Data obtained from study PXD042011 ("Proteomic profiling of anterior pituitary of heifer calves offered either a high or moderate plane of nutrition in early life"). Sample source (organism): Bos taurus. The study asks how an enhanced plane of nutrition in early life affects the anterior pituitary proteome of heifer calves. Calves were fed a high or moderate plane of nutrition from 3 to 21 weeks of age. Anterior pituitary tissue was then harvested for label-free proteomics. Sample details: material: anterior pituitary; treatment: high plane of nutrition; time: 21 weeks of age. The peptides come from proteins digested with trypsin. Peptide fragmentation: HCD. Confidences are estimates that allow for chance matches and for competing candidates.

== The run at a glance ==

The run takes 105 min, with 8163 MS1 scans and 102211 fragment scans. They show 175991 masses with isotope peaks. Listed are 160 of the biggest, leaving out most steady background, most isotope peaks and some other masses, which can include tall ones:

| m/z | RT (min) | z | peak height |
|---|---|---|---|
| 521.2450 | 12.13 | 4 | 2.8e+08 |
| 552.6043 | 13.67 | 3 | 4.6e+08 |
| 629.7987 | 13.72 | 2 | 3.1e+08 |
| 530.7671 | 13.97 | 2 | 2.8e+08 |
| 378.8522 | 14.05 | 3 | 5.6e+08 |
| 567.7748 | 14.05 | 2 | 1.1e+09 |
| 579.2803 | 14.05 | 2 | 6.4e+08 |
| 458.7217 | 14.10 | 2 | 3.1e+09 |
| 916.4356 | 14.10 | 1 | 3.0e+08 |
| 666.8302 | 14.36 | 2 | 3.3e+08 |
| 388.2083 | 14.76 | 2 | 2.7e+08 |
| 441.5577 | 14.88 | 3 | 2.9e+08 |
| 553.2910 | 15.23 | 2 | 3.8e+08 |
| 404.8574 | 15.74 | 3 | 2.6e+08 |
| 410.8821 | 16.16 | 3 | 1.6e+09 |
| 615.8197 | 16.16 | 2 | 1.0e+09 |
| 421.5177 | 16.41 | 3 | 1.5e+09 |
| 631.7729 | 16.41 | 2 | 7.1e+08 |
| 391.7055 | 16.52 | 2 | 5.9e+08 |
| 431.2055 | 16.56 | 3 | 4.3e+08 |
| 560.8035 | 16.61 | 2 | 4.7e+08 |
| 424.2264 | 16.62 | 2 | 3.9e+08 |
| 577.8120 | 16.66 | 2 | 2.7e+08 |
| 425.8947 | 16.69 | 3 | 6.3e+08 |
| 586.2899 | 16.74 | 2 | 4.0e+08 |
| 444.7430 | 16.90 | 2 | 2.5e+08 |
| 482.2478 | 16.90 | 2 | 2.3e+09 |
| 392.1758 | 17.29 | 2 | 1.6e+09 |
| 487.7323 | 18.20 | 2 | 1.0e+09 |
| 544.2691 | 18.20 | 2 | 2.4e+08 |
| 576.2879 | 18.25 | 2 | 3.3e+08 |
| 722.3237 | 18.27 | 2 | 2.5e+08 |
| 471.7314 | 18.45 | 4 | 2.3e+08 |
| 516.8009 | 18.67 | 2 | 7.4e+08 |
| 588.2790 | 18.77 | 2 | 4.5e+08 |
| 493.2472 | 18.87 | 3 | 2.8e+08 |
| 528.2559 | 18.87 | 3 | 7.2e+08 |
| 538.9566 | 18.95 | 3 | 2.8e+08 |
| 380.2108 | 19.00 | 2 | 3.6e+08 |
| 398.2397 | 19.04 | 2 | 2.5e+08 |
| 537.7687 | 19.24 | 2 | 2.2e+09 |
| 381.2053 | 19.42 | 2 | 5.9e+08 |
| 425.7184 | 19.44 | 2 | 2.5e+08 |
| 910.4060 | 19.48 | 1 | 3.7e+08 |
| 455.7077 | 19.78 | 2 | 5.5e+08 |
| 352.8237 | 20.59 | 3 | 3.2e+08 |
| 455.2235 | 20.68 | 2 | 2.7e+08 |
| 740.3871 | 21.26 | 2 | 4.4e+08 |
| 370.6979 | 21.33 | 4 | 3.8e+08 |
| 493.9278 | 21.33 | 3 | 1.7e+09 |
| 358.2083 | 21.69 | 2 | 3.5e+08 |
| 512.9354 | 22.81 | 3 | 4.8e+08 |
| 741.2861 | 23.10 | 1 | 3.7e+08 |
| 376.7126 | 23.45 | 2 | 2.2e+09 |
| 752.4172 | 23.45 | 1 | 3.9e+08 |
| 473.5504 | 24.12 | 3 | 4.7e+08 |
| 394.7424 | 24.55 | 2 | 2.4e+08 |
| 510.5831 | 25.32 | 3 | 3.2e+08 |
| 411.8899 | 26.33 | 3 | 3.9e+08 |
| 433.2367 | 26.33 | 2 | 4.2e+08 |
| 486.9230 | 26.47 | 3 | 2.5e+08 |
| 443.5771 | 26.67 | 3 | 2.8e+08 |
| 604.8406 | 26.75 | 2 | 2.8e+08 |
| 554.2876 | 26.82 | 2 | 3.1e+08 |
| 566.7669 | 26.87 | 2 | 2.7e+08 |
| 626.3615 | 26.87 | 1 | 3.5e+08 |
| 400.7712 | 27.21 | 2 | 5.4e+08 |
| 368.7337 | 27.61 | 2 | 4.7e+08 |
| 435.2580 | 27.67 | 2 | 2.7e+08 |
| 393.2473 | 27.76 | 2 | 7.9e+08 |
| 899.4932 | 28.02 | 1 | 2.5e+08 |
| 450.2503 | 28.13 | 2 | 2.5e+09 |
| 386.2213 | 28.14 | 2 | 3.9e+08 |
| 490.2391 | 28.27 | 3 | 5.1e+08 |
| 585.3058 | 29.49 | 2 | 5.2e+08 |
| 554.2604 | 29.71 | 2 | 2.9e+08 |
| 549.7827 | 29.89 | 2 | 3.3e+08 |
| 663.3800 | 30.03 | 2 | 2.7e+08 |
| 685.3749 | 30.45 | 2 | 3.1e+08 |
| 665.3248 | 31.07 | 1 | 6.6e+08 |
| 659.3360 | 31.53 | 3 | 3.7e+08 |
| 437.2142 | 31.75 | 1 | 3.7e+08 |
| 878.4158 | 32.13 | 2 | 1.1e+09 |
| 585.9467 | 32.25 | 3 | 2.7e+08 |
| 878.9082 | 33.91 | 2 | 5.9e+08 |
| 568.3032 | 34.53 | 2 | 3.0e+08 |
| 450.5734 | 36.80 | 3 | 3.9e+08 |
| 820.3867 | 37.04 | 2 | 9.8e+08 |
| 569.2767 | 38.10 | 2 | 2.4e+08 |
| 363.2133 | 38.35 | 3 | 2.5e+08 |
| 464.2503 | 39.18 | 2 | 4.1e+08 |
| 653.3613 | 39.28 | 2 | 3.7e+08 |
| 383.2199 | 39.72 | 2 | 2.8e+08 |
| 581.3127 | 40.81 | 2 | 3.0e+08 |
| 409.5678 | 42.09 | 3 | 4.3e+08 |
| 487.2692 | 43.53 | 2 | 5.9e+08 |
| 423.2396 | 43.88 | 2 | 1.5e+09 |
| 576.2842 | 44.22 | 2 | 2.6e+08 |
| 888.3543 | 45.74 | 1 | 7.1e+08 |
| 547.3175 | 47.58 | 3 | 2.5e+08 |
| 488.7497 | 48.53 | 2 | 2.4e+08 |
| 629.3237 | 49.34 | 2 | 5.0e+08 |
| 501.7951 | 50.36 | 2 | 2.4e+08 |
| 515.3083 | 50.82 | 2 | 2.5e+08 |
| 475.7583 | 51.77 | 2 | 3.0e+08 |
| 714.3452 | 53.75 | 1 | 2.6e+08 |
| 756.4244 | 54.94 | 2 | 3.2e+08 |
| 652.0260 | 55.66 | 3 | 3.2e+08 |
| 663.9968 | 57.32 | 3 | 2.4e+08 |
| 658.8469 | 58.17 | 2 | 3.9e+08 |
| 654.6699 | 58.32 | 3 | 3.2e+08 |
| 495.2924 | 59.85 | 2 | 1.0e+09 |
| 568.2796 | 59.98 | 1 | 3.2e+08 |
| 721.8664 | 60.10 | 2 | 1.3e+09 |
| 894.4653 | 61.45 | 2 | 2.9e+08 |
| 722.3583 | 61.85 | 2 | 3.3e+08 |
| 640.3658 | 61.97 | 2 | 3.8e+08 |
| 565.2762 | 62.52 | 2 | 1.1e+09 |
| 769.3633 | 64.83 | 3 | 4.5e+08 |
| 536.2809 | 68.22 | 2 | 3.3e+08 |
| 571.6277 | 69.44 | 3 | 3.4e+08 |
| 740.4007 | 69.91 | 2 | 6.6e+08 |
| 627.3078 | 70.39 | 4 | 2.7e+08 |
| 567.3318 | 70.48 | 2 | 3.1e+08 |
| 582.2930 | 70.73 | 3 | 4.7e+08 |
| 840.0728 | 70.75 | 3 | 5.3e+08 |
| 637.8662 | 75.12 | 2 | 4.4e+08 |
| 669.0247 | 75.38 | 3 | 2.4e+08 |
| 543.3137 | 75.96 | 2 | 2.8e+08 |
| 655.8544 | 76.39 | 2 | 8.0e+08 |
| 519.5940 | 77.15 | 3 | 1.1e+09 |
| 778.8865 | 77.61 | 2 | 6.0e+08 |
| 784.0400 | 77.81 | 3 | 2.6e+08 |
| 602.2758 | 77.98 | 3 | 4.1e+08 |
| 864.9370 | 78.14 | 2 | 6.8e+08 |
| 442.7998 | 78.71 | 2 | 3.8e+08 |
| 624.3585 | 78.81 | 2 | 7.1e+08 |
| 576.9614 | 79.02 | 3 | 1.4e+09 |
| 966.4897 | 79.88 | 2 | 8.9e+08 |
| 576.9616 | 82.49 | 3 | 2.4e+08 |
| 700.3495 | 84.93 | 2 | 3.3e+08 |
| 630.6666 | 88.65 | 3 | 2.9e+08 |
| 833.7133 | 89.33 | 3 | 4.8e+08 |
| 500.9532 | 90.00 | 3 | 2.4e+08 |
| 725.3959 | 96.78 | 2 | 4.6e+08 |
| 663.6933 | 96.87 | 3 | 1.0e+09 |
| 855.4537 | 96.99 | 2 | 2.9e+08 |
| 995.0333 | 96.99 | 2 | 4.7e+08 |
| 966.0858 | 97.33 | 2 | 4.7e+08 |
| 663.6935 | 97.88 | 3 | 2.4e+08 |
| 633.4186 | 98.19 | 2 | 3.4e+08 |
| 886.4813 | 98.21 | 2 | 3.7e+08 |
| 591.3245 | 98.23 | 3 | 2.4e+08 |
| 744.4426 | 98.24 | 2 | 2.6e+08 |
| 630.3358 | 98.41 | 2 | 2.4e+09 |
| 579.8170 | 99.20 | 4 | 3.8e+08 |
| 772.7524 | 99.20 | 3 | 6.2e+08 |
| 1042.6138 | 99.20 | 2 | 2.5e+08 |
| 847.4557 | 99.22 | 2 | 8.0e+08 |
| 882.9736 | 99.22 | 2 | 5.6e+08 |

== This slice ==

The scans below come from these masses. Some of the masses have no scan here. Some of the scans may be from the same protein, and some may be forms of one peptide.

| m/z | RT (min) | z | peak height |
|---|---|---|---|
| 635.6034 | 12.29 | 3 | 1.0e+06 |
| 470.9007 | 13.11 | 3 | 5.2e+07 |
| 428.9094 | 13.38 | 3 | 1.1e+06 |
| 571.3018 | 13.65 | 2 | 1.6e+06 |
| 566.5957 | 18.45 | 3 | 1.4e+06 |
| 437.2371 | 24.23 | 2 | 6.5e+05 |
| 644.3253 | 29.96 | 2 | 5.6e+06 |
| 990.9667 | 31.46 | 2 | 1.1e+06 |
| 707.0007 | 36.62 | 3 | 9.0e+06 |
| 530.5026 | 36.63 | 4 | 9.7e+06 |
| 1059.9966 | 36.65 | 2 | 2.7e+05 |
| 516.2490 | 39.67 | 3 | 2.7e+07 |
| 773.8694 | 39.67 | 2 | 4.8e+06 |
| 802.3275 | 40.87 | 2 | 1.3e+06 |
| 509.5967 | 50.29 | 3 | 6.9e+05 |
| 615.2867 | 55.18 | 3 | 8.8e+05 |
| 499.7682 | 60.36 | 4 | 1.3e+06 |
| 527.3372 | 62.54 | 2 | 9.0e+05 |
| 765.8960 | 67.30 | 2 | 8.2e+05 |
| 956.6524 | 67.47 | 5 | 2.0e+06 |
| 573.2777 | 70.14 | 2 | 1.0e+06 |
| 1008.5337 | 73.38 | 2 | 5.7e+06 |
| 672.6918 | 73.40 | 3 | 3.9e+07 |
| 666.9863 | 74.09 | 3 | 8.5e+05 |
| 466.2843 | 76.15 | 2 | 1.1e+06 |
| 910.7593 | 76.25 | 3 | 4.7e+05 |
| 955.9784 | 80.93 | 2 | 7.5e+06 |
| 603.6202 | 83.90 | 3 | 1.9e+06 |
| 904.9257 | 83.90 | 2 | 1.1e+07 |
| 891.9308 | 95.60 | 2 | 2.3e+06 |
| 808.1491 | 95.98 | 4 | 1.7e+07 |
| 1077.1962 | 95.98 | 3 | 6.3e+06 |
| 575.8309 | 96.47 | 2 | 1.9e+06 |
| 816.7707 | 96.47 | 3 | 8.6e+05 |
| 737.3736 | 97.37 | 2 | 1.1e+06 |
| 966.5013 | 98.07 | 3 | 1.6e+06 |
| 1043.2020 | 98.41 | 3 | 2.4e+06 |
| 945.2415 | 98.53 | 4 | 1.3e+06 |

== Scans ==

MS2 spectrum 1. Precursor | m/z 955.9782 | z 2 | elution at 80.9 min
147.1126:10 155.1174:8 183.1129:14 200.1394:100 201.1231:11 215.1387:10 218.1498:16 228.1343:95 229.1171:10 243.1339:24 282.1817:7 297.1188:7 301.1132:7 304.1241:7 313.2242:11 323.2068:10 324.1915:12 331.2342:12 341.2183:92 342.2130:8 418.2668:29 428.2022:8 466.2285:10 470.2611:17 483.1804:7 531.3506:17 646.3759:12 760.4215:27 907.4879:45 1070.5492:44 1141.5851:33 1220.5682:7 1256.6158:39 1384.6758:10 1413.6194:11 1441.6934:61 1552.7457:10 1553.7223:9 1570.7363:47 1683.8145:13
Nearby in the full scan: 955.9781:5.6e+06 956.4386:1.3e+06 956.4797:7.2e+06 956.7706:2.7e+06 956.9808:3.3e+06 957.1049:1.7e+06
Proposed peptide: NLLEGQDAYFNDLSLAK
P(correct): 0.99
Source protein: Keratin, type I cytoskeletal 19 (KRT19, P08728) (or a close relative)
Explained peaks: 147.1126 is y1, 200.1394 is a2, 201.1231 is y2-17, 215.1387 is internal-LE-28, 218.1498 is y2, 228.1343 is b2, 229.1171 is internal-DL, 243.1339 is internal-LE, 301.1132 is internal-GQD, 313.2242 is a3, 323.2068 is b3-18, 324.1915 is b3-17, 331.2342 is y3, 341.2183 is b3, 418.2668 is y4, 470.2611 is b4, 531.3506 is y5, 646.3759 is y6, 760.4215 is y7, 907.4879 is y8, 1070.5492 is y9, 1141.5851 is y10, 1256.6158 is y11, 1384.6758 is y12, 1441.6934 is y13, 1553.7223 is y14-17, 1570.7363 is y14, 1683.8145 is y15

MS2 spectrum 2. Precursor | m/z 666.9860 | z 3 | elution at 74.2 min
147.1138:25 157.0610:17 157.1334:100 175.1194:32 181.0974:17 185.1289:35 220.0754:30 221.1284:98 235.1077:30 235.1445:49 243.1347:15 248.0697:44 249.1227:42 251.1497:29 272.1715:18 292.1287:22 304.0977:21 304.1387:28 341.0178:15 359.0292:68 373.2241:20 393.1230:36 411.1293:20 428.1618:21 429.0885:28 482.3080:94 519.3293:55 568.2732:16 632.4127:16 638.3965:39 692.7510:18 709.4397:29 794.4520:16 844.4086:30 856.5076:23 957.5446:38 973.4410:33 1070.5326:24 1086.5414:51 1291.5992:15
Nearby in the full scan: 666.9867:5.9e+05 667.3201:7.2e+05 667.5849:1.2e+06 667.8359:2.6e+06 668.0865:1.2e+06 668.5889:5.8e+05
Proposed peptide: ALFDFNGNDEEDLPFKK
P(correct): 0.90
Source protein: Adapter molecule crk (CRK, E1BQ32)
Explained peaks: 147.1138 is y1, 157.1334 is a2, 185.1289 is b2, 519.3293 is y4, 632.4127 is y5

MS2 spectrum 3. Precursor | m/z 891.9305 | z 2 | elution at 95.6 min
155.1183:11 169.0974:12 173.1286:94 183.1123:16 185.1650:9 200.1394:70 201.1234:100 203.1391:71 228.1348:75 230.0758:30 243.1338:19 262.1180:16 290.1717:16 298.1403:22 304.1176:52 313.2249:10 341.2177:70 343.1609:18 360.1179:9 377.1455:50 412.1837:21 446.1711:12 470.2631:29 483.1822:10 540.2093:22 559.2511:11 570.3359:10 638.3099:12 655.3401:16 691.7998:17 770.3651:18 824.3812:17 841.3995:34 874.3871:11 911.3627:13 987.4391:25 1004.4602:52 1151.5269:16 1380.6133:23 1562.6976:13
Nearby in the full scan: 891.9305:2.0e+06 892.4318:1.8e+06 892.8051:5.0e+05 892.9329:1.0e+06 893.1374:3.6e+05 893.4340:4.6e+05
Against scan 1, the neutral mass is about 128.10 Da lighter. The peaks in common include scan 1's b2, b3 and b4. Shifted by that mass: that scan's y3 to 203.1391 (y2 here), y4 to 290.1717 (y3 here).
Proposed peptide: NLLEGQDAYFNDLSLA
P(correct): 0.99
Source protein: Keratin, type I cytoskeletal 19 (KRT19, P08728) (or a close relative)
Explained peaks: 173.1286 is internal-LS-28, 183.1123 is internal-LS-18, 200.1394 is a2, 201.1234 is internal-LS, 203.1391 is y2, 228.1348 is b2, 230.0758 is internal-ND, 243.1338 is internal-LE, 262.1180 is internal-FN, 290.1717 is y3, 313.2249 is a3, 341.2177 is b3, 343.1609 is internal-NDL, 377.1455 is internal-FND, 470.2631 is b4, 540.2093 is internal-YFND, 638.3099 is b6-17, 655.3401 is b6, 770.3651 is b7, 824.3812 is b8-17, 841.3995 is b8, 987.4391 is b9-17, 1004.4602 is b9, 1151.5269 is b10, 1380.6133 is b12, 1562.6976 is b14-18

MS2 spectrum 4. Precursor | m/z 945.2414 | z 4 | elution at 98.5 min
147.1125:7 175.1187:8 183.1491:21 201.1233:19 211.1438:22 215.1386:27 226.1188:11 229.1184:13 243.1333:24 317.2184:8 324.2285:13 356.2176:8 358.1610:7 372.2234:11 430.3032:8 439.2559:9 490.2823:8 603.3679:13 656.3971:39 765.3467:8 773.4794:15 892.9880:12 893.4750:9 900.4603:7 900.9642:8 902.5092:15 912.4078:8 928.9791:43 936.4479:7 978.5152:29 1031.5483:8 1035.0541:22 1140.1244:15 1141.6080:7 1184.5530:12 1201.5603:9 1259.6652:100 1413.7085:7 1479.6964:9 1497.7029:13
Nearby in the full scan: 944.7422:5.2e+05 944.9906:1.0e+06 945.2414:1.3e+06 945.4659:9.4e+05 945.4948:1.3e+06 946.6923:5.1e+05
Proposed peptide: ELLTEFGYKGEETPIIVGSALC(+57.02)ALEQRDPELGLK picked at isotope +2
P(correct): 0.90
Source protein: Elongation factor Tu, mitochondrial (TUFM, P49410)
Explained peaks: 147.1125 is y1, 183.1491 is internal-PI-28, 211.1438 is internal-PI, 215.1386 is a2, 243.1333 is b2, 317.2184 is y3, 324.2285 is internal-PII, 356.2176 is b3, 430.3032 is y4, 439.2559 is b4-18, 656.3971 is y6, 900.4603 is y16^2+, 900.9642 is y16^2+ M+1, 928.9791 is y17^2+, 978.5152 is y18^2+, 1035.0541 is y19^2+, 1140.1244 is y21^2+, 1479.6964 is b13-18, 1497.7029 is b13

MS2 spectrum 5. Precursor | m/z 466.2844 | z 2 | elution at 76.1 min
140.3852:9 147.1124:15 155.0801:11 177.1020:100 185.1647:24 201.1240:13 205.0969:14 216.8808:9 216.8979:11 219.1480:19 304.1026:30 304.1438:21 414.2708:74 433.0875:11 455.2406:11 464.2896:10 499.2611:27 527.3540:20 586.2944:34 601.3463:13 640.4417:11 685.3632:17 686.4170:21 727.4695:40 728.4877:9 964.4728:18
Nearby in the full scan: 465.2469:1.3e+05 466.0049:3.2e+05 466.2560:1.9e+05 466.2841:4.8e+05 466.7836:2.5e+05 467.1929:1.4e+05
Proposed peptide: GFSLLPGLK
P(correct): 0.99
Source protein: Angiotensinogen (AGT, P01017)
Explained peaks: 147.1124 is y1, 155.0801 is internal-PG, 177.1020 is a2, 201.1240 is internal-SL, 205.0969 is b2, 414.2708 is y4, 527.3540 is y5, 640.4417 is y6, 727.4695 is y7

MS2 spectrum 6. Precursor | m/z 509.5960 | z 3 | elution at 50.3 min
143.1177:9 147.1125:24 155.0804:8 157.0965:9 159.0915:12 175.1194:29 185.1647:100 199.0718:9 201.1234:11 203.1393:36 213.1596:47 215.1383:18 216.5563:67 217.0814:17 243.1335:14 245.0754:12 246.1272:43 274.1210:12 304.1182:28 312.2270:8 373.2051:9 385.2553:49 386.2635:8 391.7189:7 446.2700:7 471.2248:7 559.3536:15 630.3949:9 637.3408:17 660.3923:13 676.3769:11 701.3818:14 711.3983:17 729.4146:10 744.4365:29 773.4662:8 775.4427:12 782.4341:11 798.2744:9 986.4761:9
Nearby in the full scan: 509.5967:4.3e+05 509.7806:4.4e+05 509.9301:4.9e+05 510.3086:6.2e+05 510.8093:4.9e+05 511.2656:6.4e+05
Proposed peptide: LVQAEYWHDPIR
P(correct): 0.90
Source protein: Palmitoyl-protein thioesterase 1 (PPT1, P45478)
Explained peaks: 159.0915 is immonium W, 175.1194 is y1, 185.1647 is a2, 213.1596 is b2, 385.2553 is y3, 637.3408 is y5, 986.4761 is y7

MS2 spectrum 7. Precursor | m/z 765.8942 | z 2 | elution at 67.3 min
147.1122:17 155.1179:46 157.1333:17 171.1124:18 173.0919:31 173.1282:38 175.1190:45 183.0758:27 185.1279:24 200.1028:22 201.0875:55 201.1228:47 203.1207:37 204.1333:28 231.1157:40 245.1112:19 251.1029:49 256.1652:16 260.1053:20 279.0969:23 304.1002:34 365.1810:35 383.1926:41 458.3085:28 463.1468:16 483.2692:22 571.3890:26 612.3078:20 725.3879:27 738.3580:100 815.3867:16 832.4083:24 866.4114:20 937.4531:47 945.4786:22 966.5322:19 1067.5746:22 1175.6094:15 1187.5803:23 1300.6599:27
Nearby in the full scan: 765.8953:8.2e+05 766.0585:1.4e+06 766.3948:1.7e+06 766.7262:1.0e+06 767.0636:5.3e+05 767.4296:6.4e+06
Proposed peptide: VMINQLQEELEGK
P(correct): 0.99
Source protein: Golgin A4 (GOLGA4, A0A3Q1N365)
Explained peaks: 147.1122 is y1, 203.1207 is a2, 204.1333 is y2, 231.1157 is b2, 815.3867 is y7-17, 832.4083 is y7, 945.4786 is y8, 1187.5803 is y10, 1300.6599 is y11
Further peaks fit a co-eluting peptide: EALSLAQMQEQTLQLEHQAK, 3+, precursor 766.06. Ions: 201.0875 is b2, 612.3078 is y5, 725.3879 is y6, 966.5322 is y8, 1067.5746 is y9

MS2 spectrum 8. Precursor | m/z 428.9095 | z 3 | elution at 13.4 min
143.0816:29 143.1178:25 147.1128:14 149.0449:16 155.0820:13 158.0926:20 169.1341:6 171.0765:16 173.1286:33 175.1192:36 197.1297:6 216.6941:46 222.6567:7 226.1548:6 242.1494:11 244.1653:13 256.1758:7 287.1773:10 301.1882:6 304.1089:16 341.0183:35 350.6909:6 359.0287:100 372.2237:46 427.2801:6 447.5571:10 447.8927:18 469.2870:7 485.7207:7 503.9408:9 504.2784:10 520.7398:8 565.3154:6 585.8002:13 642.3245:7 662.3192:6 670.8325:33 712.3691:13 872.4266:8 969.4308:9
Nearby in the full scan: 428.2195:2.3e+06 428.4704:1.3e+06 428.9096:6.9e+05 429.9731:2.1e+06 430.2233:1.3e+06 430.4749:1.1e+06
Proposed peptide: RVVNQDELRR
P(correct): 0.99
Source protein: Zinc finger protein 830 (ZNF830, A3KN01)
Explained peaks: 158.0926 is y1-17, 175.1192 is y1, 222.6567 is y3^2+, 256.1758 is b2, 287.1773 is y4^2+, 427.2801 is y3-17, 469.2870 is b4, 712.3691 is b6

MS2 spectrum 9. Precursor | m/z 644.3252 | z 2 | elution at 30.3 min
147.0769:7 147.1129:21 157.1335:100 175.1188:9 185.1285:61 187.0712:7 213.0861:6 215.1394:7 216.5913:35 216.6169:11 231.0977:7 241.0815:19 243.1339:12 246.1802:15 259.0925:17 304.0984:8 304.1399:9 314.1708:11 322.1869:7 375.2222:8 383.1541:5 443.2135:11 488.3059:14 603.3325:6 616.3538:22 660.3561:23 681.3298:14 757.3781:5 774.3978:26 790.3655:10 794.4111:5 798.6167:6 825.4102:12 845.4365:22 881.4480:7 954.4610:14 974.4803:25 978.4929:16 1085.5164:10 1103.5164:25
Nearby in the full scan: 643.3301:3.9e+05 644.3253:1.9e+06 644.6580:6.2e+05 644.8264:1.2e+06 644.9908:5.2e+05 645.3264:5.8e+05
Proposed peptide: ALEEANGDLEVK
P(correct): 0.99
Source protein: Keratin, type I cytoskeletal 19 (KRT19, P08728) (or a close relative)
Explained peaks: 147.1129 is y1, 157.1335 is a2, 185.1285 is b2, 215.1394 is internal-LE-28, 231.0977 is internal-EE-28, 241.0815 is internal-EE-18, 243.1339 is internal-LE, 246.1802 is y2, 259.0925 is internal-EE, 314.1708 is b3, 375.2222 is y3, 443.2135 is b4, 488.3059 is y4, 603.3325 is y5, 660.3561 is y6, 757.3781 is y7-17, 774.3978 is y7, 845.4365 is y8, 974.4803 is y9, 1085.5164 is y10-18, 1103.5164 is y10
Further peaks fit a co-eluting peptide: LRGPSGAGEEPSLSQYQR, 3+, precursor 644.66. Ions: 175.1188 is y1, 681.3298 is y5, 794.4111 is y6, 881.4480 is y7, 954.4610 is b10, 978.4929 is y8

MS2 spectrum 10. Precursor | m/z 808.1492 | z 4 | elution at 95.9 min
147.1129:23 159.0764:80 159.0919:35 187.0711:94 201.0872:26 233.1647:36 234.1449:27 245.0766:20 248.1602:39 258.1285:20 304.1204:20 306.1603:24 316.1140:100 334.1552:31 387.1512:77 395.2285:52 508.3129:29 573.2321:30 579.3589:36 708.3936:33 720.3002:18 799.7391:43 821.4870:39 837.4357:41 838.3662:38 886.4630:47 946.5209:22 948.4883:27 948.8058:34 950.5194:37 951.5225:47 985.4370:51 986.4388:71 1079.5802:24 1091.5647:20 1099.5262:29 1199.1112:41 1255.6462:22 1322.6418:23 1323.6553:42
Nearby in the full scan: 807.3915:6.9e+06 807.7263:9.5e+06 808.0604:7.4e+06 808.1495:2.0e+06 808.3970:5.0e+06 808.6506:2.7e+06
Proposed peptide: DAEAWFISQTEELNREVAGHTEQLQISK
P(correct): 0.90
Source protein: Keratin, type I cytoskeletal 19 (KRT19, P08728) (or a close relative)
Explained peaks: 147.1129 is y1, 159.0764 is a2, 159.0919 is immonium W, 187.0711 is b2, 201.0872 is internal-AE, 234.1449 is y2, 306.1603 is internal-WF-28, 316.1140 is b3, 334.1552 is internal-WF, 387.1512 is b4, 573.2321 is b5, 720.3002 is b6, 799.7391 is y21^3+, 837.4357 is y22^3+, 886.4630 is y23^3+, 946.5209 is y8, 948.4883 is y24^3+, 1091.5647 is y19^2+, 1199.1112 is y21^2+, 1255.6462 is y22^2+
Further peaks fit a co-eluting peptide: LHDVNSDGFLDEQELEALFTK, 3+, precursor 807.39. Ions: 248.1602 is y2, 395.2285 is y3, 508.3129 is y4, 708.3936 is y6, 838.3662 is b8, 950.5194 is y8, 985.4370 is b9, 1322.6418 is y11

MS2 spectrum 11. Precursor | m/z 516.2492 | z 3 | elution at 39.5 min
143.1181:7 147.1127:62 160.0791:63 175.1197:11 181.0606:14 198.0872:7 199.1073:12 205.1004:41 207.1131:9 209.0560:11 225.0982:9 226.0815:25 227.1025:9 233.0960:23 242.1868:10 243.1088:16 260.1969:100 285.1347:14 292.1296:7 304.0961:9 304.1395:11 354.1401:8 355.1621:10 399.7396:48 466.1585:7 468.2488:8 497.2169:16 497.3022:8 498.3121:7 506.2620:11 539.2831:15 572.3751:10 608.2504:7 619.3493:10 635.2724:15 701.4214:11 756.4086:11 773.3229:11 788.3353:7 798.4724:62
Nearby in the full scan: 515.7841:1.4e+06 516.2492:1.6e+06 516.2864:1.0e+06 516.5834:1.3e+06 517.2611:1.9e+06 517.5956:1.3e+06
Proposed peptide: QNQEYQHLMDIK
P(correct): 0.99
Source protein: Keratin, type I cytoskeletal 19 (KRT19, P08728) (or a close relative)
Explained peaks: 147.1127 is y1, 225.0982 is b2-18, 226.0815 is b2-17, 242.1868 is y2-18, 243.1088 is b2, 260.1969 is y2, 354.1401 is b3-17, 497.2169 is internal-HLMD, 506.2620 is y4, 619.3493 is y5, 635.2724 is b10-18^2+, 756.4086 is y6, 773.3229 is b6-18

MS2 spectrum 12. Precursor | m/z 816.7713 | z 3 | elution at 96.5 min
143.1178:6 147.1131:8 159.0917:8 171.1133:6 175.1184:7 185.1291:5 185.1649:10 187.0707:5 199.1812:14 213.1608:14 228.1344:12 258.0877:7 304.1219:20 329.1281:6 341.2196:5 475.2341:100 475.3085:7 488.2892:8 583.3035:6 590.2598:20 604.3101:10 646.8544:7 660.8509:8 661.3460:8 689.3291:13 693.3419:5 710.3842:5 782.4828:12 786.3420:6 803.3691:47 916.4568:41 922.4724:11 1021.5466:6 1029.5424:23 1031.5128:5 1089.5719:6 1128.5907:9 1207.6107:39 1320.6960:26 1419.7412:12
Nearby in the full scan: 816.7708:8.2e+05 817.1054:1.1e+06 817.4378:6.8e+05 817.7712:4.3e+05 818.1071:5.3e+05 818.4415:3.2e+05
Proposed peptide: FALNHPELVEGLVLINVDPC(+57.02)AK
P(correct): 0.99
Source protein: Protein NDRG3 (NDRG3, A7MB28)
Explained peaks: 143.1178 is internal-GL-28, 147.1131 is y1, 171.1133 is internal-GL, 185.1291 is internal-AL, 185.1649 is internal-LV-28, 187.0707 is internal-EG, 213.1608 is internal-LV, 228.1344 is internal-LN, 329.1281 is internal-PC(+57.02)A, 341.2196 is internal-LIN, 475.2341 is y4, 583.3035 is b5, 590.2598 is y5, 604.3101 is b11^2+, 660.8509 is b12^2+, 689.3291 is y6, 710.3842 is b13^2+, 786.3420 is y7-17, 803.3691 is y7, 916.4568 is y8, 922.4724 is b8, 1021.5466 is b9, 1029.5424 is y9, 1207.6107 is b11, 1320.6960 is b12

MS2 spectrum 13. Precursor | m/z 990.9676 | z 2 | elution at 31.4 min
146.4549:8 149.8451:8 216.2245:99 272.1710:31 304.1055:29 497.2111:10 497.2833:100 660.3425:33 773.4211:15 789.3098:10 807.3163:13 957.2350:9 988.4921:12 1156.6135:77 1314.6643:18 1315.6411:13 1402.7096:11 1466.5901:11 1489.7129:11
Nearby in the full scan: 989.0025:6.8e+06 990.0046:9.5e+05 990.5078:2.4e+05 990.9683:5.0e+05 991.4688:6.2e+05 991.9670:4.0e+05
Proposed peptide: SGSSSSSSGTPASQLYPQPR
P(correct): 0.90
Source protein: Kinesin-like protein (KIF3B, F1N020)
Explained peaks: 272.1710 is y2, 497.2833 is y4, 660.3425 is y5, 773.4211 is y6, 807.3163 is b10-18, 1156.6135 is y10, 1314.6643 is y12

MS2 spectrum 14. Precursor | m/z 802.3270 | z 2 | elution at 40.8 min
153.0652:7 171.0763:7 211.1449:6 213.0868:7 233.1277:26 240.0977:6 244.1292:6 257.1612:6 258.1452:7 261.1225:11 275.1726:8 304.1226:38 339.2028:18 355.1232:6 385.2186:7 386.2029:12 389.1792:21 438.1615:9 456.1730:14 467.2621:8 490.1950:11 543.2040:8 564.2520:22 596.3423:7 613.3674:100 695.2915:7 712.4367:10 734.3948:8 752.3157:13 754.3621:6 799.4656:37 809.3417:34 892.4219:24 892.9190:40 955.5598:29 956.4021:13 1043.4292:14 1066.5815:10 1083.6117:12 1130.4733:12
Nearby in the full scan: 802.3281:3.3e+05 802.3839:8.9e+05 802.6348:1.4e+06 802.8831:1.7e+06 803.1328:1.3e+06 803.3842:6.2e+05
Proposed peptide: (-17.03)-QSSSTSSFGGMGGGSMR
P(correct): 0.90
Source protein: Keratin, type I cytoskeletal 19 (KRT19, P08728) (or a close relative)
Explained peaks: 171.0763 is a2, 355.1232 is b4-18, 456.1730 is b5-18, 543.2040 is b6-18, 564.2520 is y6, 695.2915 is y7, 752.3157 is y8, 809.3417 is y9, 956.4021 is y10, 1043.4292 is y11, 1130.4733 is y12

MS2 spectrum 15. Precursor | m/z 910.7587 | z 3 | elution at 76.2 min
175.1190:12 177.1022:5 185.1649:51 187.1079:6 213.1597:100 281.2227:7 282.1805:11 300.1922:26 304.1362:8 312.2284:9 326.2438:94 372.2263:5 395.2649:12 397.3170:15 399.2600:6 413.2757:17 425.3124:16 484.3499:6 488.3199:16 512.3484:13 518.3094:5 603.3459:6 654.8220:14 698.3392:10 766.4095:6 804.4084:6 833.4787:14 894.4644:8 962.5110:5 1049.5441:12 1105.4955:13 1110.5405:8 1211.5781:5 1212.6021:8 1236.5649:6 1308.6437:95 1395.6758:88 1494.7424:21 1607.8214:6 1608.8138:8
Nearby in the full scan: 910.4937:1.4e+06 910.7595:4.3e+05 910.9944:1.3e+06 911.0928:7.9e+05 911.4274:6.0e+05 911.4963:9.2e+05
Proposed peptide: VPLAHPEDMDPSDNYSEPIDTIFK
P(correct): 0.90
Source protein: Rho GTPase-activating protein 5 (ARHGAP5, E1BM23)
Explained peaks: 282.1805 is internal-PLA, 518.3094 is b5, 654.8220 is y11-18^2+, 833.4787 is y7, 962.5110 is y8, 1049.5441 is y9, 1105.4955 is b10, 1212.6021 is y10, 1308.6437 is y11-18

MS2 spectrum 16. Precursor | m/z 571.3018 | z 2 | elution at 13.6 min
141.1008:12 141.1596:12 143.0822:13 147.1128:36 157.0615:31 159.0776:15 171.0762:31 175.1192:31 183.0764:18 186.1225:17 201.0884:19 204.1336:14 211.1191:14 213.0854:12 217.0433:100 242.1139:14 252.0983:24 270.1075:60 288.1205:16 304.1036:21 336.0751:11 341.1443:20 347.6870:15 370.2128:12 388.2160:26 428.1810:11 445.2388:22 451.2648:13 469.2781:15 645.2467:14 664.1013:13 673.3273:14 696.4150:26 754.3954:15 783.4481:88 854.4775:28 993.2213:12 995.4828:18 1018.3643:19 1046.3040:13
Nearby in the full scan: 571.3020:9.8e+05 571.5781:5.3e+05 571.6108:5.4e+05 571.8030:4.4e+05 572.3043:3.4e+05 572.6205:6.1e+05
Proposed peptide: (+42.01)-ASSASARPPAGK
P(correct): 0.99
Source protein: Zinc finger protein 830 (ZNF830, A3KN01)
Explained peaks: 147.1128 is y1, 159.0776 is internal-SA, 183.0764 is b2-18, 186.1225 is y2-18, 201.0884 is b2, 204.1336 is y2, 270.1075 is b3-18, 288.1205 is b3, 341.1443 is b4-18, 428.1810 is b5-18, 469.2781 is y5, 673.3273 is b7, 696.4150 is y7, 783.4481 is y8, 854.4775 is y9, 995.4828 is b11

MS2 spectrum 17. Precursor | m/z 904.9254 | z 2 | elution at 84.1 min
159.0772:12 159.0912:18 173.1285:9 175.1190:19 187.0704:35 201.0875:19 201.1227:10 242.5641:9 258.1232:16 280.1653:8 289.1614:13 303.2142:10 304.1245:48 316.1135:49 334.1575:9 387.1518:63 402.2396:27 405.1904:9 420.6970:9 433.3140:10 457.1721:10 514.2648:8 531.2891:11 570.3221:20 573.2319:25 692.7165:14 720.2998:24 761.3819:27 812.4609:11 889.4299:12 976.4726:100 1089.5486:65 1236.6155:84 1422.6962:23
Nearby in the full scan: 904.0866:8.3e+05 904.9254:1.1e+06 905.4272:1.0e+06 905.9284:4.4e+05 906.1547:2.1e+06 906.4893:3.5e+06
Compared with scan 10, this peptide measures about 1420.73 Da lighter. Recurring here: that scan's b2, b3, b4, b5 and b6.
Proposed peptide: DAEAWFISQTEELNR
P(correct): 0.99
Source protein: Keratin, type I cytoskeletal 19 (KRT19, P08728) (or a close relative)
Explained peaks: 159.0772 is a2, 159.0912 is immonium W, 173.1285 is internal-IS-28, 175.1190 is y1, 187.0704 is b2, 201.0875 is internal-AE, 201.1227 is internal-IS, 258.1232 is internal-AW, 289.1614 is y2, 316.1135 is b3, 387.1518 is b4, 402.2396 is y3, 405.1904 is internal-AWF, 514.2648 is y4-17, 531.2891 is y4, 573.2319 is b5, 720.2998 is b6, 761.3819 is y6, 889.4299 is y7, 976.4726 is y8, 1089.5486 is y9, 1236.6155 is y10, 1422.6962 is y11

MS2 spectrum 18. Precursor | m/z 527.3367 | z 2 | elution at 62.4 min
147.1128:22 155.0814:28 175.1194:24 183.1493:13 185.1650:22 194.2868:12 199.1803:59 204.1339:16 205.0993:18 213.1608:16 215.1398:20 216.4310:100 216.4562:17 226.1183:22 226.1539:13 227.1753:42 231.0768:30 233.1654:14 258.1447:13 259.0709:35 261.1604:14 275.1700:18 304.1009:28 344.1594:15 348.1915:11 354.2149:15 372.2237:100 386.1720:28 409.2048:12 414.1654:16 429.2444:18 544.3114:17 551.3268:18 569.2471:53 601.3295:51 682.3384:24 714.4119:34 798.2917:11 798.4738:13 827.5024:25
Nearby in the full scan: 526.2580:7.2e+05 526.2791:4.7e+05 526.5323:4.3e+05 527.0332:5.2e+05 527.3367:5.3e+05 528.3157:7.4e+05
Proposed peptide: ILLLGPVGSGK
P(correct): 0.99
Source protein: Interferon-induced protein 44-like (IFI44L, E1BF69)
Explained peaks: 147.1128 is y1, 199.1803 is a2, 204.1339 is y2, 227.1753 is b2, 348.1915 is y4, 429.2444 is y5-18, 544.3114 is y6, 601.3295 is y7, 714.4119 is y8, 827.5024 is y9

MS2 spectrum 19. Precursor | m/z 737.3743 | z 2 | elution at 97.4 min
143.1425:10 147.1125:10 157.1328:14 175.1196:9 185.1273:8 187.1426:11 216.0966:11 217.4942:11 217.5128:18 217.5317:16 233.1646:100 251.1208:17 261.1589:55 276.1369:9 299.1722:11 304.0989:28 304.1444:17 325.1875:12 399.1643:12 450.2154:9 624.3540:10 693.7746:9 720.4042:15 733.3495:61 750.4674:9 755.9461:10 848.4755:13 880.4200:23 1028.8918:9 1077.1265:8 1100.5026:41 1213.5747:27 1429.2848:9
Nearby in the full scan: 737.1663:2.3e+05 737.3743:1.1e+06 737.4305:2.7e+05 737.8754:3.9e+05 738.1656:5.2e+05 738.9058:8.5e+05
Proposed peptide: FLLGYFPWDSTK
P(correct): 0.99
Source protein: TBC1 domain family member 15 (TBC1D15, A0A3Q1MTW0)
Explained peaks: 147.1125 is y1, 233.1646 is a2, 261.1589 is b2, 399.1643 is internal-PWD, 450.2154 is y4, 733.3495 is y6, 880.4200 is y7, 1100.5026 is y9, 1213.5747 is y10

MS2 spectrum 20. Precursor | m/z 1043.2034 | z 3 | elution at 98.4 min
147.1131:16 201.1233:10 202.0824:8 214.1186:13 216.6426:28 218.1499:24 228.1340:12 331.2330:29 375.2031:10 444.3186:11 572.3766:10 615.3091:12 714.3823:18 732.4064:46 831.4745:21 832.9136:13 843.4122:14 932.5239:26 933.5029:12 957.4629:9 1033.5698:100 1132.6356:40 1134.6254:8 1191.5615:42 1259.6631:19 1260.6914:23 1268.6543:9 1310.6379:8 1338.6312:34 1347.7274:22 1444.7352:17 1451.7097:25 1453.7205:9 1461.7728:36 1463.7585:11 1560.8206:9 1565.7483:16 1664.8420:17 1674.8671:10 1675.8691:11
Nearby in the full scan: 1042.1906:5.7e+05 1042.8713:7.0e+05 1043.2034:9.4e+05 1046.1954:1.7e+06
Proposed peptide: TLREDVENSFFLNVNSQVTTVC(+57.02)QILAK picked at isotope +2
P(correct): 0.99
Source protein: Palmitoyl-protein thioesterase 1 (PPT1, P45478)
Explained peaks: 147.1131 is y1, 201.1233 is y2-17, 202.0824 is internal-NS, 214.1186 is internal-NV, 218.1499 is y2, 228.1340 is internal-LN, 331.2330 is y3, 375.2031 is internal-FLN, 444.3186 is y4, 572.3766 is y5, 615.3091 is b5, 714.3823 is b6, 732.4064 is y6, 831.4745 is y7, 832.9136 is b14^2+, 843.4122 is b7, 932.5239 is y8, 957.4629 is b8, 1033.5698 is y9, 1132.6356 is y10, 1191.5615 is b10, 1260.6914 is y11, 1310.6379 is a11, 1338.6312 is b11, 1347.7274 is y12, 1444.7352 is y13-17, 1451.7097 is b12, 1461.7728 is y13, 1565.7483 is b13, 1664.8420 is b14, 1674.8671 is y15, 1675.8691 is y15 M+1

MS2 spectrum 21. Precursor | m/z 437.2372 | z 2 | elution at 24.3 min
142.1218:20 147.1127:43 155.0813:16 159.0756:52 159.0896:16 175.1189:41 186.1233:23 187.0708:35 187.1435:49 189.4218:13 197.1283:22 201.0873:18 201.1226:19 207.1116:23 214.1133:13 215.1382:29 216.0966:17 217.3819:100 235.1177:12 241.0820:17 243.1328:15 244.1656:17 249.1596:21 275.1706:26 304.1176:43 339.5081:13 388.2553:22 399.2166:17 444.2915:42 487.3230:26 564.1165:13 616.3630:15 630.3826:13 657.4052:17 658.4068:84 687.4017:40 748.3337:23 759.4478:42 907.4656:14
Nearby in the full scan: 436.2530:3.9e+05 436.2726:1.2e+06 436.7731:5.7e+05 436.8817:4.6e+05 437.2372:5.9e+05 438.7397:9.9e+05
Proposed peptide: DAAEVLGAK
P(correct): 0.99
Source protein: Kinesin-like protein (KIF3B, F1N020)
Explained peaks: 147.1127 is y1, 159.0756 is a2, 187.0708 is b2, 201.1226 is y2-17, 244.1656 is y5^2+, 275.1706 is y3, 388.2553 is y4, 487.3230 is y5, 616.3630 is y6, 687.4017 is y7

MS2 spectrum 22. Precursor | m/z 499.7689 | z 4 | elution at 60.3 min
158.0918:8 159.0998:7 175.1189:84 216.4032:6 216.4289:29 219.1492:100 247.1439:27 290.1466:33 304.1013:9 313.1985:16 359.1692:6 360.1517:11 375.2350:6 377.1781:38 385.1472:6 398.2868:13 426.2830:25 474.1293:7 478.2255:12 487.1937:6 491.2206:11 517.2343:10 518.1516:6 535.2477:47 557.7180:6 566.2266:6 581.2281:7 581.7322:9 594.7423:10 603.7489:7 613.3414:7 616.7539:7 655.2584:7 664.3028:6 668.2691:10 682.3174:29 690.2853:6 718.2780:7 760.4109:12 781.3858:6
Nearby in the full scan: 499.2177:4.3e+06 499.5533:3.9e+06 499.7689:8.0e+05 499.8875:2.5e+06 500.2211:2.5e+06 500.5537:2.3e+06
Proposed peptide: RGVIPNSFDHIFTHISR
P(correct): 0.90
Source protein: Kinesin-like protein (KIF3B, F1N020)
Explained peaks: 158.0918 is y1-17, 175.1189 is y1, 313.1985 is b3, 375.2350 is y3, 398.2868 is a4, 426.2830 is b4, 487.1937 is internal-SFDH, 613.3414 is y5, 760.4109 is y6

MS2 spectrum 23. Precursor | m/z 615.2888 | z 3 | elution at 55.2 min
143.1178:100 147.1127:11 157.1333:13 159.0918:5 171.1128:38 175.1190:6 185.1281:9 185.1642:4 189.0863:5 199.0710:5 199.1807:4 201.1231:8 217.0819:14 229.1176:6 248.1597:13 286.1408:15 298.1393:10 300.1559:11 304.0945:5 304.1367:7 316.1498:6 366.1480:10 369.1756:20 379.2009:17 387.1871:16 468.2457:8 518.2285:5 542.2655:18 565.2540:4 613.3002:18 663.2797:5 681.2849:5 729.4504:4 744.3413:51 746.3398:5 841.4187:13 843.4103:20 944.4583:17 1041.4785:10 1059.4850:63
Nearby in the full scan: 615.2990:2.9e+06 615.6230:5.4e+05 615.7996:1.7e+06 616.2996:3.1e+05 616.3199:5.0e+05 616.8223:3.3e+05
Proposed peptide: no peptide assigned
Some peaks fit a peptide that may have been co-isolated: AVDTVMAYMTK, 2+, precursor 615.30. Ions: 147.1127 is y1, 171.1128 is b2, 248.1597 is y2, 286.1408 is b3, 379.2009 is y3, 387.1871 is b4, 542.2655 is y4, 613.3002 is y5, 744.3413 is y6, 843.4103 is y7, 944.4583 is y8, 1059.4850 is y9

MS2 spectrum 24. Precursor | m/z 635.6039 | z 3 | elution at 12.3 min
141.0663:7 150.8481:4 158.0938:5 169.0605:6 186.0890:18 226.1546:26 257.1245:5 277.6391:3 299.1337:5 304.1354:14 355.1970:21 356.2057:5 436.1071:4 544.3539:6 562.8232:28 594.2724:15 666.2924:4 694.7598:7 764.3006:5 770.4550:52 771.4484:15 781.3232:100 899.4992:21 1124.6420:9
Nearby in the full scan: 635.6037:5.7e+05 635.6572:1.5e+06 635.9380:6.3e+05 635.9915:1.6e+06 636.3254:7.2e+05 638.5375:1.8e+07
Proposed peptide: ANASGSDDPEDAGSGENRR
P(correct): 0.60
Source protein: E3 ubiquitin-protein ligase (ITCH, A0A3Q1LR68), if the peptide is right
Explained peaks: 158.0938 is a2, 169.0605 is b2-17, 186.0890 is b2, 257.1245 is b3, 594.2724 is y11^2+, 781.3232 is y15^2+

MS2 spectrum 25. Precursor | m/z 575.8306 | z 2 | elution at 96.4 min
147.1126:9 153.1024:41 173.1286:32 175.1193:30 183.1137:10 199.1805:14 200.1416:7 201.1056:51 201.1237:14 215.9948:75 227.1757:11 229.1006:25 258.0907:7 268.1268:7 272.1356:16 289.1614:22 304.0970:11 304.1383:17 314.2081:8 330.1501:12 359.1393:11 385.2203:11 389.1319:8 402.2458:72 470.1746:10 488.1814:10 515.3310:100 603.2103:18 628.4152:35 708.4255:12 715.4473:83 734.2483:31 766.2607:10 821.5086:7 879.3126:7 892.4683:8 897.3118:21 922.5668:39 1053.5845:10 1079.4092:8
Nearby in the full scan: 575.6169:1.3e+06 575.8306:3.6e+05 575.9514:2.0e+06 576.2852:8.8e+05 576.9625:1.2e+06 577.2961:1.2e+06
Proposed peptide: PMTLLTSLFK
P(correct): 0.99
Source protein: CCA tRNA nucleotidyltransferase 1, mitochondrial (TRNT1, A0A3Q1MPE4)
Explained peaks: 147.1126 is y1, 201.1056 is a2, 229.1006 is b2, 330.1501 is b3, 708.4255 is y6, 821.5086 is y7, 922.5668 is y8, 1053.5845 is y9

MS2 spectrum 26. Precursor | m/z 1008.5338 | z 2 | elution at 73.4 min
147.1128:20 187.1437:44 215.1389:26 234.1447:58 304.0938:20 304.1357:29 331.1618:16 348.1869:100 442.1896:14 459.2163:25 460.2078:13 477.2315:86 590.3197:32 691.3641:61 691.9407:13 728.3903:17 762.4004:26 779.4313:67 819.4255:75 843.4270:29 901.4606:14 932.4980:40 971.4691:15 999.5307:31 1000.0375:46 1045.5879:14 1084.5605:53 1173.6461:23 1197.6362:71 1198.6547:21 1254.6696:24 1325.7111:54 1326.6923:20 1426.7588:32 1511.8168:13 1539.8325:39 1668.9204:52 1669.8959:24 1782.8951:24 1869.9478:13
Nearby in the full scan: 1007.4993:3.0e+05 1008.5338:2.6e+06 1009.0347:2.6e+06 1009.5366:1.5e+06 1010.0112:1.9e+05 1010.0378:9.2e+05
Proposed peptide: TIEDLRDQILGATIENSK
P(correct): 0.99
Source protein: Keratin, type I cytoskeletal 19 (KRT19, P08728) (or a close relative)
Explained peaks: 147.1128 is y1, 187.1437 is a2, 215.1389 is b2, 234.1447 is y2, 331.1618 is y3-17, 348.1869 is y3, 459.2163 is b4, 460.2078 is y4-17, 477.2315 is y4, 590.3197 is y5, 691.3641 is y6, 728.3903 is b6, 762.4004 is y7, 779.4313 is y14^2+, 819.4255 is y8, 843.4270 is b7, 901.4606 is y16^2+, 932.4980 is y9, 971.4691 is b8, 999.5307 is precursor-18^2+, 1000.0375 is precursor-17^2+, 1045.5879 is y10, 1084.5605 is b9, 1173.6461 is y11, 1197.6362 is b10, 1254.6696 is b11, 1325.7111 is b12, 1426.7588 is b13, 1539.8325 is b14, 1782.8951 is b16, 1869.9478 is b17

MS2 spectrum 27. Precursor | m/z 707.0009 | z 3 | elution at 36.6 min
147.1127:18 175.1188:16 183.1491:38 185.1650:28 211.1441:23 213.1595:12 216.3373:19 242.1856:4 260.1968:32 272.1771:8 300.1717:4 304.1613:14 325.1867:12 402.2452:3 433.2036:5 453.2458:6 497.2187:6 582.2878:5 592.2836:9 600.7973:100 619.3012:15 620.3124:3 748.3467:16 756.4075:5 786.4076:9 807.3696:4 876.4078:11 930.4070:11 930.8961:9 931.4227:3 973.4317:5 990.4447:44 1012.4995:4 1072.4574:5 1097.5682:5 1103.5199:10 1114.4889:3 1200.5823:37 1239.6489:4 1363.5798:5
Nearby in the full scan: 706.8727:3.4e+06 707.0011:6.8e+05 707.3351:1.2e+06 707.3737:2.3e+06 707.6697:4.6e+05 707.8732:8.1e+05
Relative to scan 11, this peptide measures about 572.26 Da heavier. The peaks in common include that scan's y1, y2 and y6.
Proposed peptide: ADTERQNQEYQHLMDIK
P(correct): 0.90
Source protein: Keratin, type I cytoskeletal 19 (KRT19, P08728) (or a close relative)
Explained peaks: 147.1127 is y1, 242.1856 is y2-18, 260.1968 is y2, 756.4075 is y6, 807.3696 is b13^2+, 930.4070 is b15^2+, 1072.4574 is b9, 1363.5798 is b11
Further peaks fit a co-eluting peptide: LVPLNQESVEER, 2+, precursor 706.87. Ions: 175.1188 is y1, 213.1595 is b2, 304.1613 is y2, 433.2036 is y3, 619.3012 is y5, 748.3467 is y6, 876.4078 is y7, 990.4447 is y8, 1200.5823 is y10

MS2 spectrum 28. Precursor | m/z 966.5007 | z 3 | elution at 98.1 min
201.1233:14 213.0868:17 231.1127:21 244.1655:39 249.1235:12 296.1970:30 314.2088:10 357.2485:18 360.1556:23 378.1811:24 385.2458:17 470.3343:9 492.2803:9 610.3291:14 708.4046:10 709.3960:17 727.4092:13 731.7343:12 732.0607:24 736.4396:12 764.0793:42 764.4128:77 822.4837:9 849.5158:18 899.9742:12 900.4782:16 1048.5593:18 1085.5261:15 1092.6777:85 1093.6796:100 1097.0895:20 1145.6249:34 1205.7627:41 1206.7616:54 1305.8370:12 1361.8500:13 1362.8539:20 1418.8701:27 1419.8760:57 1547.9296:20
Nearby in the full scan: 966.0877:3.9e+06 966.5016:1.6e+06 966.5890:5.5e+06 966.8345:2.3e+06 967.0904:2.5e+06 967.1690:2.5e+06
Proposed peptide: FTFPDPPPLSPPVLGLHGVTFGYEGQK
P(correct): 0.60
Source protein: ATP-binding cassette sub-family F member 1 (ABCF1, A0A3Q1NB13), if the peptide is right
Explained peaks: 231.1127 is b2-18, 249.1235 is b2, 378.1811 is b3-18, 899.9742 is y17^2+, 900.4782 is y17^2+ M+1, 1048.5593 is y20^2+, 1085.5261 is y10, 1097.0895 is y21^2+, 1145.6249 is y22^2+

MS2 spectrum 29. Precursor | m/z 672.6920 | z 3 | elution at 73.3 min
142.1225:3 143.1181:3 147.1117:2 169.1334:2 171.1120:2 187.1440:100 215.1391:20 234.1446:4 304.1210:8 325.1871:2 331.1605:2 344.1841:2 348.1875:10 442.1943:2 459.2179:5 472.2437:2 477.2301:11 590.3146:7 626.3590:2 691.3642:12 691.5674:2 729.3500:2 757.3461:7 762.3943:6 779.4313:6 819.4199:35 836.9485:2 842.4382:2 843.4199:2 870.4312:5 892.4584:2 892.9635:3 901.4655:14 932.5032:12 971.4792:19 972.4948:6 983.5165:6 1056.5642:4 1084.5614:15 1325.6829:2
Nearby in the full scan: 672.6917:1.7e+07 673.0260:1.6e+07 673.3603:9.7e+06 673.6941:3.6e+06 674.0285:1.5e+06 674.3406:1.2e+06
The same neutral mass as scan 26, at another charge and at about the same time. Shared peaks include scan 26's y4, y5, y6, y7, y8, y9, y14^2+ and y16^2+.
Proposed peptide: TIEDLRDQILGATIENSK
P(correct): 0.99
Source protein: Keratin, type I cytoskeletal 19 (KRT19, P08728) (or a close relative)
Explained peaks: 143.1181 is internal-LG-28, 147.1117 is y1, 171.1120 is internal-LG, 187.1440 is a2, 215.1391 is b2, 234.1446 is y2, 331.1605 is y3-17, 344.1841 is b3, 348.1875 is y3, 459.2179 is y4-18, 477.2301 is y4, 590.3146 is y5, 691.3642 is y6, 762.3943 is y7, 779.4313 is y14^2+, 819.4199 is y8, 836.9485 is y15^2+, 843.4199 is b7, 892.4584 is y16-18^2+, 892.9635 is y16-18^2+ M+1, 901.4655 is y16^2+, 932.5032 is y9, 971.4792 is b8, 1056.5642 is a9, 1084.5614 is b9

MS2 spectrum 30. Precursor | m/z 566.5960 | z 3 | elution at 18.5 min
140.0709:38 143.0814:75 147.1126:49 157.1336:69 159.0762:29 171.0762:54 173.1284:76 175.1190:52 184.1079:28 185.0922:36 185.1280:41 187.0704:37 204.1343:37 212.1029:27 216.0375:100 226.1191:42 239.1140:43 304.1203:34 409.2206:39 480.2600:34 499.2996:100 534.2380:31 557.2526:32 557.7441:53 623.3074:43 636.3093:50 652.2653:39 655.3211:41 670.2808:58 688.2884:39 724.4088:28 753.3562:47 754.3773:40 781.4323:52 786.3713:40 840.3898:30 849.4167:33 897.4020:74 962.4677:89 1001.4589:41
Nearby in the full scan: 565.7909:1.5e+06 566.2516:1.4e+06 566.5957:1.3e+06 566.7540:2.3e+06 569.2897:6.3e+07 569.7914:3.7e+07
Proposed peptide: THSTSSSIGSGESAFSR
P(correct): 0.99
Source protein: Protein NDRG3 (NDRG3, A7MB28)
Explained peaks: 175.1190 is y1, 239.1140 is b2, 409.2206 is y3, 480.2600 is y4, 557.2526 is b12-18^2+, 636.3093 is y13^2+, 670.2808 is b7-18, 688.2884 is b7, 753.3562 is y7, 840.3898 is y8, 897.4020 is y9
Further peaks fit a co-eluting peptide: APSRQDVYGPQPQVR, 3+, precursor 566.63. Ions: 499.2996 is y4, 655.3211 is b6, 724.4088 is y6, 781.4323 is y7

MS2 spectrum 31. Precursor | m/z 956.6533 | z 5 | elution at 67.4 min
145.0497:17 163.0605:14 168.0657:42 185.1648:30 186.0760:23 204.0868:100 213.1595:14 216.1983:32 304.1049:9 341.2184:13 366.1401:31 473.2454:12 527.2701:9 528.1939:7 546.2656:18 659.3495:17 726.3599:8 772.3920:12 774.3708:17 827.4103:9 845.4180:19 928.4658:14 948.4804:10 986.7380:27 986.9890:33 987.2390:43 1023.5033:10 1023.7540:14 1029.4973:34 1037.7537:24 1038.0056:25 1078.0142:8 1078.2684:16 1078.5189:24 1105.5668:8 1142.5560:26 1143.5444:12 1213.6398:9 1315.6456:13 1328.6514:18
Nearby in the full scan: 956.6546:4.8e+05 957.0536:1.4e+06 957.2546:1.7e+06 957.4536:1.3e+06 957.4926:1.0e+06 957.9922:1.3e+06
Proposed peptide: LVQAEYWHDPIREDIYRN(+1038.38)HSIFLADINQER
P(correct): 0.90
Source protein: Palmitoyl-protein thioesterase 1 (PPT1, P45478)
Explained peaks: 168.0657 is HexNAc-2H2O oxonium, 185.1648 is a2, 186.0760 is HexNAc-H2O oxonium, 204.0868 is HexNAc oxonium, 213.1595 is b2, 341.2184 is b3, 366.1401 is HexHexNAc oxonium, 528.1939 is Hex2HexNAc oxonium, 546.2656 is y4, 659.3495 is y5, 726.3599 is y29^5+, 774.3708 is y6, 827.4103 is y7-18, 845.4180 is y7, 928.4658 is b22^3+, 986.7380 is Y1^4+, 986.9890 is Y1^4+ M+1, 987.2390 is Y1^4+ M+2, 1078.0142 is Y3^4+, 1078.2684 is Y3^4+ M+1, 1078.5189 is Y3^4+ M+2, 1105.5668 is y9

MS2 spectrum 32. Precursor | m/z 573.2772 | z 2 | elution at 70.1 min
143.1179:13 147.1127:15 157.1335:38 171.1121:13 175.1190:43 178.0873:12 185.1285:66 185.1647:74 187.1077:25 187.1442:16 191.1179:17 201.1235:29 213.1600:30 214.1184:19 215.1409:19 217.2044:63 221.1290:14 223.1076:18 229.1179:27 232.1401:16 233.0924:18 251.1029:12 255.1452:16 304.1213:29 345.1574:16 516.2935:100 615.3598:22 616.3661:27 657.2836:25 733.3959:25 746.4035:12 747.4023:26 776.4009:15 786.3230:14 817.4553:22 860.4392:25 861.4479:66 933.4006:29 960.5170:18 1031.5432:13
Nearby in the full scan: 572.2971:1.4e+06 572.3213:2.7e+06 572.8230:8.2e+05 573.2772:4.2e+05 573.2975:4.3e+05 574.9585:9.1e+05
Proposed peptide: VLFEYMMGR
P(correct): 0.99
Source protein: Golgin A4 (GOLGA4, A0A3Q1N365)
Explained peaks: 175.1190 is y1, 185.1647 is a2, 213.1600 is b2, 232.1401 is y2, 657.2836 is y5, 786.3230 is y6, 933.4006 is y7

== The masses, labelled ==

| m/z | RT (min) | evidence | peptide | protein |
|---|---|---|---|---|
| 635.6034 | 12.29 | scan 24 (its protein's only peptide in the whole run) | ANASGSDDPEDAGSGENRR (uncertain) | ITCH, if the peptide is right (rests on one peptide) |
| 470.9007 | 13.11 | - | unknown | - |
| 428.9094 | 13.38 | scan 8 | RVVNQDELRR | ZNF830 |
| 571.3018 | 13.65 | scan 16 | (+42.01)-ASSASARPPAGK | ZNF830 |
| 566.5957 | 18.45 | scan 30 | THSTSSSIGSGESAFSR | NDRG3 |
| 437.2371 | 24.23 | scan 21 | DAAEVLGAK | KIF3B |
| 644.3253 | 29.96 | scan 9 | ALEEANGDLEVK | KRT19 (or a close relative) |
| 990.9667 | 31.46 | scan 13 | SGSSSSSSGTPASQLYPQPR | KIF3B |
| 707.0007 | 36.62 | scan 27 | ADTERQNQEYQHLMDIK | KRT19 (or a close relative) |
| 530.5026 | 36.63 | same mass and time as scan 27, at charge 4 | ADTERQNQEYQHLMDIK | KRT19 (or a close relative) |
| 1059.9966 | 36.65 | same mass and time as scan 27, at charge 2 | ADTERQNQEYQHLMDIK | KRT19 (or a close relative) |
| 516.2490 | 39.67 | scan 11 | QNQEYQHLMDIK | KRT19 (or a close relative) |
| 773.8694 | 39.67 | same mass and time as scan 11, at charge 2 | QNQEYQHLMDIK | KRT19 (or a close relative) |
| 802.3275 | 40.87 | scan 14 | (-17.03)-QSSSTSSFGGMGGGSMR | KRT19 (or a close relative) |
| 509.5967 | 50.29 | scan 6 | LVQAEYWHDPIR | PPT1 |
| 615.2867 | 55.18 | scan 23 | unknown | - |
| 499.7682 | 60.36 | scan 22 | RGVIPNSFDHIFTHISR | KIF3B |
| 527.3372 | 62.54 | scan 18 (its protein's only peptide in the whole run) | ILLLGPVGSGK | IFI44L (rests on one peptide) |
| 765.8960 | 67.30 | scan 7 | VMINQLQEELEGK | GOLGA4 |
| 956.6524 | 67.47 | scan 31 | LVQAEYWHDPIREDIYRN(+1038.38)HSIFLADINQER | PPT1 |
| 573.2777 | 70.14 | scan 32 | VLFEYMMGR | GOLGA4 |
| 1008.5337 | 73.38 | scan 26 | TIEDLRDQILGATIENSK | KRT19 (or a close relative) |
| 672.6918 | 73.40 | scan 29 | TIEDLRDQILGATIENSK | KRT19 (or a close relative) |
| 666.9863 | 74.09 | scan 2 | ALFDFNGNDEEDLPFKK | CRK |
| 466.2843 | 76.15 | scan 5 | GFSLLPGLK | AGT |
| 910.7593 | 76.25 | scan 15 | VPLAHPEDMDPSDNYSEPIDTIFK | ARHGAP5 |
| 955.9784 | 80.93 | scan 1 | NLLEGQDAYFNDLSLAK | KRT19 (or a close relative) |
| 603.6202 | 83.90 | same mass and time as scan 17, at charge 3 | DAEAWFISQTEELNR | KRT19 (or a close relative) |
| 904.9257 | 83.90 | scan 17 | DAEAWFISQTEELNR | KRT19 (or a close relative) |
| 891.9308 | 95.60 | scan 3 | NLLEGQDAYFNDLSLA | KRT19 (or a close relative) |
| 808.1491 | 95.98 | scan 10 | DAEAWFISQTEELNREVAGHTEQLQISK | KRT19 (or a close relative) |
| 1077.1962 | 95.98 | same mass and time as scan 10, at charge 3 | DAEAWFISQTEELNREVAGHTEQLQISK | KRT19 (or a close relative) |
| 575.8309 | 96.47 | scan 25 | PMTLLTSLFK | TRNT1 |
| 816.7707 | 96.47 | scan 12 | FALNHPELVEGLVLINVDPC(+57.02)AK | NDRG3 |
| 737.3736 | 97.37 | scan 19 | FLLGYFPWDSTK | TBC1D15 |
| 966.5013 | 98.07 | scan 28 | FTFPDPPPLSPPVLGLHGVTFGYEGQK (uncertain) | ABCF1, if the peptide is right |
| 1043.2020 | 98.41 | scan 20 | TLREDVENSFFLNVNSQVTTVC(+57.02)QILAK picked at isotope +2 | PPT1 |
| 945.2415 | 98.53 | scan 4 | ELLTEFGYKGEETPIIVGSALC(+57.02)ALEQRDPELGLK picked at isotope +2 | TUFM |

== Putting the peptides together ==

- Scans 1, 3, 9, 10, 11, 14, 17, 26, 27 and 29: 9 peptides of Keratin, type I cytoskeletal 19 (KRT19, P08728). These scans cover residues 8-24, 99-110, 132-149, 265-292, 353-369 and 381-397 of its 399 residues.
- Scans 6, 20 and 31: 3 peptides of Palmitoyl-protein thioesterase 1 (PPT1, P45478). These scans cover residues 75-101 and 180-209 of its 306 residues.
- Scans 7 and 32: 2 peptides of Golgin A4 (GOLGA4, A0A3Q1N365). These scans cover residues 1841-1853 and 2230-2238 of its 2359 residues.
- Scans 8 and 16: 2 peptides of Zinc finger protein 830 (ZNF830, A3KN01). These scans cover residues 2-23 of its 373 residues.
- Scans 12 and 30: 2 peptides of Protein NDRG3 (NDRG3, A7MB28). These scans cover residues 147-168 and 329-345 of its 375 residues.
- Scans 13, 21 and 22: 3 peptides of Kinesin-like protein (KIF3B, F1N020). These scans cover residues 116-132, 454-462 and 719-738 of its 743 residues.